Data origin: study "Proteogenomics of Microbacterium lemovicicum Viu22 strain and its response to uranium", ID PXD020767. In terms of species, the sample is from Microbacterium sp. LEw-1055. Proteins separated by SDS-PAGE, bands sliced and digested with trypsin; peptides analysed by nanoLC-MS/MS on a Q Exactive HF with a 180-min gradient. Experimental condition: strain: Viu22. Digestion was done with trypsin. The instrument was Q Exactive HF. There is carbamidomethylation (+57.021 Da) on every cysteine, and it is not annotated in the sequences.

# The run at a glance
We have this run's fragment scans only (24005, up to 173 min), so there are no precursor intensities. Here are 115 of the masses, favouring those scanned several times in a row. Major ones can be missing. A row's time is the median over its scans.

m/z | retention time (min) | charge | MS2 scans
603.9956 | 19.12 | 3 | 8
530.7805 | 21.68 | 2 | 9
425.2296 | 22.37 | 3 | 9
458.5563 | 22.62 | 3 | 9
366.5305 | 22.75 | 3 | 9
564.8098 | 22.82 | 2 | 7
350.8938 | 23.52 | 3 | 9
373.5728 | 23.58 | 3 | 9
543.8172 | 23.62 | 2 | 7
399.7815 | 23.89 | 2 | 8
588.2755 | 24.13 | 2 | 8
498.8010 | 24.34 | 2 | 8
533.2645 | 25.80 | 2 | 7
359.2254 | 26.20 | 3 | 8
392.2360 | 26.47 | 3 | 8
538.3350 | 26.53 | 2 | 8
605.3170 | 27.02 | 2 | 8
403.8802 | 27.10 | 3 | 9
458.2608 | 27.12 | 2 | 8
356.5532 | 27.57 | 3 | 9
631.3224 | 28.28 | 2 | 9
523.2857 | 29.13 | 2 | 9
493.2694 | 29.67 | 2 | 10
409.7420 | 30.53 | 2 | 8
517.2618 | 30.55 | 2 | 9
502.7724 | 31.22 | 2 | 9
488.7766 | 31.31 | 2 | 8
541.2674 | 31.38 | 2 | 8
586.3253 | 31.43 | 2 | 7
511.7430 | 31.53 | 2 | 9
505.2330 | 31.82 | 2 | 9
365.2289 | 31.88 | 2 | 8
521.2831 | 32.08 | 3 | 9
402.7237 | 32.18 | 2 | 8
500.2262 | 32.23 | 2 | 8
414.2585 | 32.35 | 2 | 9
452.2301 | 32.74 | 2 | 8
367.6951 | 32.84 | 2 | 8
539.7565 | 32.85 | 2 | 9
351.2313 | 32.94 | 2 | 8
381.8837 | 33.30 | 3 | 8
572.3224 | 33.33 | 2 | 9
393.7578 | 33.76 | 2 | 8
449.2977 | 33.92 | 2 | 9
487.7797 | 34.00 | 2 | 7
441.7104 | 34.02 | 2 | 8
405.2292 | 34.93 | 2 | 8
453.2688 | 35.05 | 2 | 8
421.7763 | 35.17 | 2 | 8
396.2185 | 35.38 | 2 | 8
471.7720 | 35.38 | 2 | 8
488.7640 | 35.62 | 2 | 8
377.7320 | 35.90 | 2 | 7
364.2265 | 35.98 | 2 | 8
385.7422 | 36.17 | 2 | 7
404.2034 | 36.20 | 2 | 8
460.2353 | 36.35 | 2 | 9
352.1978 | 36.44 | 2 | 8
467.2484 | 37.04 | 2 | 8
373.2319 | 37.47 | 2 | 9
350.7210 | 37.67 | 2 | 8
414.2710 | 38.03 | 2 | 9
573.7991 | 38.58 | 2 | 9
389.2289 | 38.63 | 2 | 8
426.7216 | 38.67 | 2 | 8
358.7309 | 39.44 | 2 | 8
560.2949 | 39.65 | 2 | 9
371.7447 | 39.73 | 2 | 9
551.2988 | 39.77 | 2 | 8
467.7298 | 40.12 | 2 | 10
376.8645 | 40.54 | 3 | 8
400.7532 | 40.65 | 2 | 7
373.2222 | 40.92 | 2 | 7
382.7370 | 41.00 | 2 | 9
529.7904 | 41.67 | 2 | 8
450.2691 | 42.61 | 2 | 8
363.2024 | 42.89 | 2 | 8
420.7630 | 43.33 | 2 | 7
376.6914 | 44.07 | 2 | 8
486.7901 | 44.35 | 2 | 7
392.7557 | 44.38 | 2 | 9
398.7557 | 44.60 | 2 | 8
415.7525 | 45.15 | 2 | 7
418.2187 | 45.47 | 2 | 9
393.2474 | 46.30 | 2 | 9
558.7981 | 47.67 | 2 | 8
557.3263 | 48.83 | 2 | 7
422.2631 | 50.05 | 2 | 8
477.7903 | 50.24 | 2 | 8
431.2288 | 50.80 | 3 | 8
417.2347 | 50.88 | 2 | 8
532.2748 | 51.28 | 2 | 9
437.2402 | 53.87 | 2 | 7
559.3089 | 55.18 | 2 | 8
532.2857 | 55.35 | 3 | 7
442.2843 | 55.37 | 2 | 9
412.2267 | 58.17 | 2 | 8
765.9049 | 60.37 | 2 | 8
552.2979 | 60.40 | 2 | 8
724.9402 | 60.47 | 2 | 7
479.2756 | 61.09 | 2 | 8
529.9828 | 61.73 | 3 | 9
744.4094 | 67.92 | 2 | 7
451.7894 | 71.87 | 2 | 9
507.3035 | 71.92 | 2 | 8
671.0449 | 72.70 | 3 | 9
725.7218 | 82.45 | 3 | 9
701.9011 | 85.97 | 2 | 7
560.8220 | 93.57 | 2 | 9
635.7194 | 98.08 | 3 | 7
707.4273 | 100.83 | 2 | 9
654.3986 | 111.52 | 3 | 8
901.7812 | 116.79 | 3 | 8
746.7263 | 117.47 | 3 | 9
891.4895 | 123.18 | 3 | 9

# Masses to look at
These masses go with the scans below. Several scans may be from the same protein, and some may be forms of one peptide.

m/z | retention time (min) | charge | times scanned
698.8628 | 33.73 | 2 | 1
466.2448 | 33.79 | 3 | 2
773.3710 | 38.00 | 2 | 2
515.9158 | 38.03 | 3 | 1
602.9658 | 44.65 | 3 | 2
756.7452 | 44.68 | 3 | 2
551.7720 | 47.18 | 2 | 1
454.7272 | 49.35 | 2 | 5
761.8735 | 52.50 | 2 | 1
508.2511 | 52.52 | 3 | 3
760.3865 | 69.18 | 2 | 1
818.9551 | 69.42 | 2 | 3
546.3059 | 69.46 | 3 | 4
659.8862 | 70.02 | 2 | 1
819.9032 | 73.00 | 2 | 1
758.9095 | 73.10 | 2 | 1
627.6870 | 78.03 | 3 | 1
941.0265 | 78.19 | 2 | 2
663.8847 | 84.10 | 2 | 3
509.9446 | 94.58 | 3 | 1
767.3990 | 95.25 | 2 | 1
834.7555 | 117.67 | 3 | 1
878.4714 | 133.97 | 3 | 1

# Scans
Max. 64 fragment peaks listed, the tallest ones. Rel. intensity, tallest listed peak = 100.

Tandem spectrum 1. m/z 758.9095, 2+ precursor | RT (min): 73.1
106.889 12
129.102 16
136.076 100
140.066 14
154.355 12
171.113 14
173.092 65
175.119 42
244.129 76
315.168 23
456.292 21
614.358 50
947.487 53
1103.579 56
Peptide candidates:
* TAAAVGVAFDGTPLAR [99%]
Identified fragments: 171.113 -> int(AV), 173.092 -> b2, 175.119 -> y1, 244.129 -> b3, 315.168 -> b4, 456.292 -> y4, 614.358 -> y6, 947.487 -> y9, 1103.579 -> y11

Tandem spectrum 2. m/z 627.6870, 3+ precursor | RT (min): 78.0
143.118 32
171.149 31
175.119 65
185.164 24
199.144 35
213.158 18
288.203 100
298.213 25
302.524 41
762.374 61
Peptide candidates:
* VVVISGSPPGIIGSTNDIR [90%]
Identified fragments: 171.149 -> a2, 175.119 -> y1, 185.164 -> int(VI-28), 199.144 -> b2, 213.158 -> int(VI), 288.203 -> y2, 298.213 -> b3, 762.374 -> y7

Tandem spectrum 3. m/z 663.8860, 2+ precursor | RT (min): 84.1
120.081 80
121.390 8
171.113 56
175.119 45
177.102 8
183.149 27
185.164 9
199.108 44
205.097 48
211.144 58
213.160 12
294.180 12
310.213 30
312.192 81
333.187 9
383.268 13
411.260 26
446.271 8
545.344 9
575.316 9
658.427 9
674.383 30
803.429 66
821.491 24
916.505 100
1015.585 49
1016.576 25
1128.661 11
Peptide candidates:
* TPLVLEVVATER [99%]
Identified fragments: 171.113 -> a2, 175.119 -> y1, 183.149 -> int(PL-28), 185.164 -> int(LV-28), 199.108 -> b2, 211.144 -> int(PL), 213.160 -> int(LV), 294.180 -> b3-18, 310.213 -> int(PLV), 312.192 -> b3, 383.268 -> a4, 411.260 -> b4, 575.316 -> y5, 674.383 -> y6, 803.429 -> y7, 916.505 -> y8, 1015.585 -> y9, 1128.661 -> y10
Likely interfering peptide: FGADDYLVLSAR, charge 2, m/z 663.84; its peaks: 205.097 -> b2, 333.187 -> y3, 446.271 -> y4, 545.344 -> y5, 658.427 -> y6, 821.491 -> y7

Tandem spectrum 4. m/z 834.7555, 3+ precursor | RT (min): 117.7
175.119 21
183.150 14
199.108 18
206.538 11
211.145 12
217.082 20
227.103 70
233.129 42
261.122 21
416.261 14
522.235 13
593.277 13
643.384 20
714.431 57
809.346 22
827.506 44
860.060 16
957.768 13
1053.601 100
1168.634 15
Peptide candidates:
* TDPYFNAPLSEVDPEIAQVLQR [90%]
Identified fragments: 175.119 -> y1, 183.150 -> int(PL-28), 199.108 -> int(PE-28), 211.145 -> int(PL), 217.082 -> b2, 227.103 -> int(PE), 233.129 -> int(PY-28), 261.122 -> int(PY), 416.261 -> y3, 522.235 -> int(PYFN), 643.384 -> y5, 714.431 -> y6, 809.346 -> b7, 827.506 -> y7, 1053.601 -> y9, 1168.634 -> y10

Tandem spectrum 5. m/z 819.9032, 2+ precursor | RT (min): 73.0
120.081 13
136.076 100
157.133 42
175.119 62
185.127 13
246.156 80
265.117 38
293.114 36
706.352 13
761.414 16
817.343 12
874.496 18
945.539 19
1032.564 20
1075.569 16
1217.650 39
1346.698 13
Peptide candidates:
* YEEGGASAISVLTEGR [90%]
Protein: indole-3-glycerol-phosphate synthase (RSA3_15995, A0A147F3L7, Microbacterium testaceum)
Identified fragments: 136.076 -> imm(Y), 157.133 -> int(AI-28), 175.119 -> y1, 185.127 -> int(AI), 265.117 -> a2, 293.114 -> b2, 761.414 -> y7, 874.496 -> y8, 945.539 -> y9, 1032.564 -> y10, 1217.650 -> y13, 1346.698 -> y14

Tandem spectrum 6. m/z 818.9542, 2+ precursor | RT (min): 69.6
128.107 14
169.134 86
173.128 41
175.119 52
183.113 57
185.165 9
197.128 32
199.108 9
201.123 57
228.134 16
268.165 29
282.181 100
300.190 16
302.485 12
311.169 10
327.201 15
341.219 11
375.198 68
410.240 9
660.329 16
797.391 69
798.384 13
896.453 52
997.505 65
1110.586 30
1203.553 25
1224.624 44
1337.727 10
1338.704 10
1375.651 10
Peptide candidates:
* VTVLNLTVHAVDAER [99%]
Identified fragments: 173.128 -> a2, 175.119 -> y1, 183.113 -> b2-18, 201.123 -> b2, 228.134 -> int(LN), 282.181 -> b3-18, 300.190 -> b3, 327.201 -> int(VLN), 341.219 -> int(LNL), 375.198 -> y3, 660.329 -> y6, 797.391 -> y7, 896.453 -> y8, 997.505 -> y9, 1110.586 -> y10, 1224.624 -> y11, 1337.727 -> y12

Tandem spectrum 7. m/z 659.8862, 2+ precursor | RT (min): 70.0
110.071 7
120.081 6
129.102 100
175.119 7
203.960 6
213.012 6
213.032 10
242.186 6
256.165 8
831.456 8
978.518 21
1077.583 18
Peptide candidates:
* IKVFPNNLFAR [90%]
Protein: LemA family protein (DC432_12365, A0A2T7W7T3, Microbacterium testaceum)
Identified fragments: 120.081 -> imm(F), 175.119 -> y1, 242.186 -> b2, 831.456 -> y7, 978.518 -> y8, 1077.583 -> y9

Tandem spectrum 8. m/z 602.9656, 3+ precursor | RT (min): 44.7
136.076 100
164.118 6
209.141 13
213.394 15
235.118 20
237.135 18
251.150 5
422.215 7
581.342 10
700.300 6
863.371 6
Peptide candidates:
* HVAGGYDYVYTPHISK [90%]
Identified fragments: 136.076 -> imm(Y), 209.141 -> a2, 235.118 -> int(PH), 237.135 -> b2, 251.150 -> int(HI), 422.215 -> b5, 581.342 -> y5, 700.300 -> b7, 863.371 -> b8

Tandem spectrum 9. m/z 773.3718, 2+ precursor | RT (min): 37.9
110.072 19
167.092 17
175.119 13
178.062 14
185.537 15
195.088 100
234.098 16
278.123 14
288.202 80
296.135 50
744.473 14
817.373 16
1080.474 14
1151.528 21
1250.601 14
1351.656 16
Peptide candidates:
* GHTVASASTMEADLR [90%]
Identified fragments: 110.072 -> imm(H), 167.092 -> a2, 175.119 -> y1, 195.088 -> b2, 278.123 -> b3-18, 288.202 -> y2, 296.135 -> b3, 1151.528 -> y11, 1250.601 -> y12, 1351.656 -> y13

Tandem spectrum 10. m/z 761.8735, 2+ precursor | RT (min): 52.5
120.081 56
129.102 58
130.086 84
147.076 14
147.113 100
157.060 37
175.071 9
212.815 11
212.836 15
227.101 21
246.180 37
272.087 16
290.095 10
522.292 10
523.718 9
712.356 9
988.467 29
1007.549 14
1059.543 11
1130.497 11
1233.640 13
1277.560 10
Peptide candidates:
* SSDPETLRDEFVK [99%]
Identified fragments: 120.081 -> imm(F), 129.102 -> y1-18, 130.086 -> y1-17, 147.076 -> a2, 147.113 -> y1, 157.060 -> b2-18, 175.071 -> b2, 227.101 -> int(PE), 246.180 -> y2, 272.087 -> b3-18, 290.095 -> b3, 522.292 -> y4, 712.356 -> int(PETLRD), 1007.549 -> y8, 1130.497 -> b10, 1233.640 -> y10, 1277.560 -> b11

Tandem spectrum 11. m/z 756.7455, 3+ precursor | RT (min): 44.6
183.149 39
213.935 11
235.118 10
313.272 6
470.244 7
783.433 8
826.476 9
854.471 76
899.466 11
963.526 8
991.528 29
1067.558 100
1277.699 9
Peptide candidates:
* VLRDDLAAHPLPAGTTGIGHTR [90%]
Identified fragments: 235.118 -> int(HP), 470.244 -> y4, 783.433 -> b7, 826.476 -> a8, 854.471 -> b8, 899.466 -> y9, 991.528 -> b9, 1067.558 -> y11, 1277.699 -> y13

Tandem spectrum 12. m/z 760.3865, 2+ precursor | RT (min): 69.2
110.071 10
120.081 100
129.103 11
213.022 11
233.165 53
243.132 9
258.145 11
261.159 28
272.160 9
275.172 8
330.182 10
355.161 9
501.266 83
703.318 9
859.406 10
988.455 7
Peptide candidates:
* FLSALEGVSDPEQK [90%]
Identified fragments: 120.081 -> imm(F), 129.103 -> y1-18, 233.165 -> a2, 243.132 -> int(LE), 258.145 -> y2-17, 261.159 -> b2, 272.160 -> int(LSA), 275.172 -> y2, 330.182 -> b3-18, 355.161 -> int(PEQ), 501.266 -> y4, 703.318 -> y6, 859.406 -> y8, 988.455 -> y9

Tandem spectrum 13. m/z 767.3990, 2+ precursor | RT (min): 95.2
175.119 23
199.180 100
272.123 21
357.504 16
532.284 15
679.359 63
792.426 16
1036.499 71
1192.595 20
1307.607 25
Peptide candidates:
* ILDGVDELFTANAR [99%]
Identified fragments: 175.119 -> y1, 199.180 -> a2, 272.123 -> int(DGV), 532.284 -> y5, 679.359 -> y6, 792.426 -> y7, 1036.499 -> y9, 1192.595 -> y11, 1307.607 -> y12

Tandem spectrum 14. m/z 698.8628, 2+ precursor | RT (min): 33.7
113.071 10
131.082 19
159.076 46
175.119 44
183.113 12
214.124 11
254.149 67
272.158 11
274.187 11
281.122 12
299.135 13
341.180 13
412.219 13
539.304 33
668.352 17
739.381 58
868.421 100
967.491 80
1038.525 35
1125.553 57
Peptide candidates:
* GTLSAVEAEQHVR [99%]
Identified fragments: 131.082 -> a2, 159.076 -> b2, 175.119 -> y1, 254.149 -> b3-18, 272.158 -> b3, 274.187 -> y2, 341.180 -> b4-18, 412.219 -> b5-18, 539.304 -> y4, 668.352 -> y5, 739.381 -> y6, 868.421 -> y7, 967.491 -> y8, 1038.525 -> y9, 1125.553 -> y10

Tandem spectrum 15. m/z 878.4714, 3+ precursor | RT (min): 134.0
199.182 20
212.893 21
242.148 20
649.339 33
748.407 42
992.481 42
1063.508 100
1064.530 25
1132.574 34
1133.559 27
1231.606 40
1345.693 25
Peptide candidates:
* IQEVLDRYDVLLIADEVVNGFGR [90%]
Identified fragments: 242.148 -> b2, 649.339 -> y6, 748.407 -> y7, 992.481 -> y9, 1063.508 -> y10, 1132.574 -> b9

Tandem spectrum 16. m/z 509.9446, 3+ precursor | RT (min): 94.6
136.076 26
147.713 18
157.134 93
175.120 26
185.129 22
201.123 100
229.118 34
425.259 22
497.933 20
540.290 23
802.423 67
Peptide candidates:
* ALDLEAIYVDLHR [90%]
Identified fragments: 136.076 -> imm(Y), 157.134 -> a2, 175.120 -> y1, 185.129 -> b2, 201.123 -> int(LD-28), 229.118 -> int(LD), 425.259 -> y3, 540.290 -> y4, 802.423 -> y6

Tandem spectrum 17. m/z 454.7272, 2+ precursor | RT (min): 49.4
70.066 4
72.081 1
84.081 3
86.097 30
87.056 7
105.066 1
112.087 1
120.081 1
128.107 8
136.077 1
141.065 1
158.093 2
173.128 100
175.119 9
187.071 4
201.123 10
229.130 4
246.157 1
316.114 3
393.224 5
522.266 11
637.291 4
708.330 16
Peptide candidates:
* SIADEFAR [99%]
Identified fragments: 86.097 -> imm(L/I), 112.087 -> imm(R-17), 120.081 -> imm(F), 158.093 -> y1-17, 173.128 -> a2, 175.119 -> y1, 187.071 -> int(AD), 201.123 -> b2, 229.130 -> y2-17, 246.157 -> y2, 316.114 -> int(ADE), 393.224 -> y3, 522.266 -> y4, 637.291 -> y5, 708.330 -> y6

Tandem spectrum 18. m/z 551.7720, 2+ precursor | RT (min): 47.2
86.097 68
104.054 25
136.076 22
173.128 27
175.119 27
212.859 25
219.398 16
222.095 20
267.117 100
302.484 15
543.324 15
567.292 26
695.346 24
Peptide candidates:
* MYLQYAASR [90%]
Identified fragments: 86.097 -> imm(L/I), 104.054 -> imm(M), 136.076 -> imm(Y), 175.119 -> y1, 267.117 -> a2, 567.292 -> y5, 695.346 -> y6

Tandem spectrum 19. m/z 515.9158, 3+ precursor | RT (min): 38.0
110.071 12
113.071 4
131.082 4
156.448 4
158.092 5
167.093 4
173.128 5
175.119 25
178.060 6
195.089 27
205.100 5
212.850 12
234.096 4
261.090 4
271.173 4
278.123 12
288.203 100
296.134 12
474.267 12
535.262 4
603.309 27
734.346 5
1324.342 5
Same neutral mass as scan 9, in a different charge state and at about the same time. The peaks in common include that scan's b2, b3, y1 and y2.
Peptide candidates:
* GHTVASASTMEADLR [99%]
Identified fragments: 110.071 -> imm(H), 158.092 -> y1-17, 167.093 -> a2, 175.119 -> y1, 195.089 -> b2, 261.090 -> int(ME), 271.173 -> y2-17, 278.123 -> b3-18, 288.203 -> y2, 296.134 -> b3, 474.267 -> y4, 535.262 -> b6-18, 603.309 -> y5, 734.346 -> y6

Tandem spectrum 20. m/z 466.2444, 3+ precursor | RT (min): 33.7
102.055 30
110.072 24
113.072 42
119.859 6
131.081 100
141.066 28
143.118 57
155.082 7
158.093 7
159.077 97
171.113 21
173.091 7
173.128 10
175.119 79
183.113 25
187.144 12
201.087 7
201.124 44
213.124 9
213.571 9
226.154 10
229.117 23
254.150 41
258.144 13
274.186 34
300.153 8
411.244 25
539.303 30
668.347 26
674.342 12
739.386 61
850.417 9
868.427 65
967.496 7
Same neutral mass as scan 14, at another charge and at about the same time. Shared peaks include scan 14's b2, y1, y2, y4, y5, y6, y7 and y8.
Peptide candidates:
* GTLSAVEAEQHVR [99%]
Identified fragments: 102.055 -> imm(E), 110.072 -> imm(H), 131.081 -> a2, 141.066 -> b2-18, 143.118 -> int(AV-28), 158.093 -> y1-17, 159.077 -> b2, 171.113 -> int(AV), 173.091 -> int(EA-28), 173.128 -> int(LS-28), 175.119 -> y1, 183.113 -> int(LS-18), 201.087 -> int(EA), 201.124 -> int(LS), 229.117 -> int(VE), 254.150 -> b3-18, 258.144 -> int(SAV), 274.186 -> y2, 300.153 -> int(AVE), 411.244 -> y3, 539.303 -> y4, 668.347 -> y5, 739.386 -> y6, 850.417 -> y7-18, 868.427 -> y7, 967.496 -> y8

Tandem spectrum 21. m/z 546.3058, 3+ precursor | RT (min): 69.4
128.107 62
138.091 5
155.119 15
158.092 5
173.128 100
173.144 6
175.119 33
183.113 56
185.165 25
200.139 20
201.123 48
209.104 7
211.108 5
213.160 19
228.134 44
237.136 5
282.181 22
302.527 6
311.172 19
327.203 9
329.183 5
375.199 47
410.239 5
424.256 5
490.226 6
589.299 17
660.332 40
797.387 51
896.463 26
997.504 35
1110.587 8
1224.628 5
The same neutral mass as scan 6, at another charge and at about the same time. The peaks in common include that scan's y1, y3, y6, y7, y8, y9, y10 and y11.
Peptide candidates:
* VTVLNLTVHAVDAER [99%]
Identified fragments: 158.092 -> y1-17, 173.128 -> a2, 175.119 -> y1, 183.113 -> b2-18, 185.165 -> int(VL-28), 200.139 -> int(LN-28), 201.123 -> b2, 209.104 -> int(HA), 213.160 -> int(VL), 228.134 -> int(LN), 237.136 -> int(VH), 282.181 -> b3-18, 311.172 -> int(NLT-18), 327.203 -> int(VLN), 329.183 -> int(NLT), 375.199 -> y3, 490.226 -> y4, 589.299 -> y5, 660.332 -> y6, 797.387 -> y7, 896.463 -> y8, 997.504 -> y9, 1110.587 -> y10, 1224.628 -> y11

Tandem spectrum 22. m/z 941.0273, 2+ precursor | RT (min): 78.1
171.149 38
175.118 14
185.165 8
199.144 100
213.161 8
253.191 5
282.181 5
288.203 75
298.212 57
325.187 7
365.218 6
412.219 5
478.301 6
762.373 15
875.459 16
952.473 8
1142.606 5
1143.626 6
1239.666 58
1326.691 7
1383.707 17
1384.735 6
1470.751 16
The same neutral mass as scan 2, at another charge and at about the same time. Recurring here: scan 2's b2, b3, y1, y2 and y7.
Peptide candidates:
* VVVISGSPPGIIGSTNDIR [99%]
Identified fragments: 171.149 -> a2, 175.118 -> y1, 185.165 -> int(VI-28), 199.144 -> b2, 213.161 -> int(VI), 288.203 -> y2, 298.212 -> b3, 365.218 -> int(PPGI), 478.301 -> int(PPGII), 762.373 -> y7, 875.459 -> y8, 1142.606 -> y11, 1239.666 -> y12, 1326.691 -> y13, 1383.707 -> y14, 1470.751 -> y15

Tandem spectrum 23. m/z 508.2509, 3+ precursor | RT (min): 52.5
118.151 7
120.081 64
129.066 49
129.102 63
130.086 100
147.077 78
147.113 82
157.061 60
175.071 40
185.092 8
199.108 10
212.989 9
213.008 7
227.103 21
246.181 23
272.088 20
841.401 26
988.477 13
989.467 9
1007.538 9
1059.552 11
The same neutral mass as scan 10, at another charge and at about the same time. The peaks in common include that scan's b2, y1, y2 and y8.
Peptide candidates:
* SSDPETLRDEFVK [90%]
Identified fragments: 120.081 -> imm(F), 129.102 -> y1-18, 130.086 -> y1-17, 147.077 -> a2, 147.113 -> y1, 157.061 -> b2-18, 175.071 -> b2, 199.108 -> int(PE-28), 227.103 -> int(PE), 246.181 -> y2, 272.088 -> b3-18, 1007.538 -> y8

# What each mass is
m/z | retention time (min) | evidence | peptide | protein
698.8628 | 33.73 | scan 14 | GTLSAVEAEQHVR | -
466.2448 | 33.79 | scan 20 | GTLSAVEAEQHVR | -
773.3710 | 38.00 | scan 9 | GHTVASASTMEADLR | -
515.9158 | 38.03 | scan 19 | GHTVASASTMEADLR | -
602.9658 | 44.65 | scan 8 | HVAGGYDYVYTPHISK | -
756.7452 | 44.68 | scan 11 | VLRDDLAAHPLPAGTTGIGHTR | -
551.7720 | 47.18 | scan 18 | MYLQYAASR | -
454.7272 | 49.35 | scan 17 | SIADEFAR | -
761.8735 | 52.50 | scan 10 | SSDPETLRDEFVK | -
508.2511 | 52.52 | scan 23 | SSDPETLRDEFVK | -
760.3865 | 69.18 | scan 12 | FLSALEGVSDPEQK | -
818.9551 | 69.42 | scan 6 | VTVLNLTVHAVDAER | -
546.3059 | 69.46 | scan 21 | VTVLNLTVHAVDAER | -
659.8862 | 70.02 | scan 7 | IKVFPNNLFAR | LemA family protein (A0A2T7W7T3)
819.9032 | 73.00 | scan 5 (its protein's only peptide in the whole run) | YEEGGASAISVLTEGR | indole-3-glycerol-phosphate synthase (A0A147F3L7) (rests on one peptide)
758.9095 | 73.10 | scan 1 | TAAAVGVAFDGTPLAR | -
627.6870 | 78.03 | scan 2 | VVVISGSPPGIIGSTNDIR | -
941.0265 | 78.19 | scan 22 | VVVISGSPPGIIGSTNDIR | -
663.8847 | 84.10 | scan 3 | TPLVLEVVATER | -
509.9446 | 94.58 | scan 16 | ALDLEAIYVDLHR | -
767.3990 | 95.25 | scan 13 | ILDGVDELFTANAR | -
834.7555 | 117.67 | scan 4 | TDPYFNAPLSEVDPEIAQVLQR | -
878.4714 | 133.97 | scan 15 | IQEVLDRYDVLLIADEVVNGFGR | -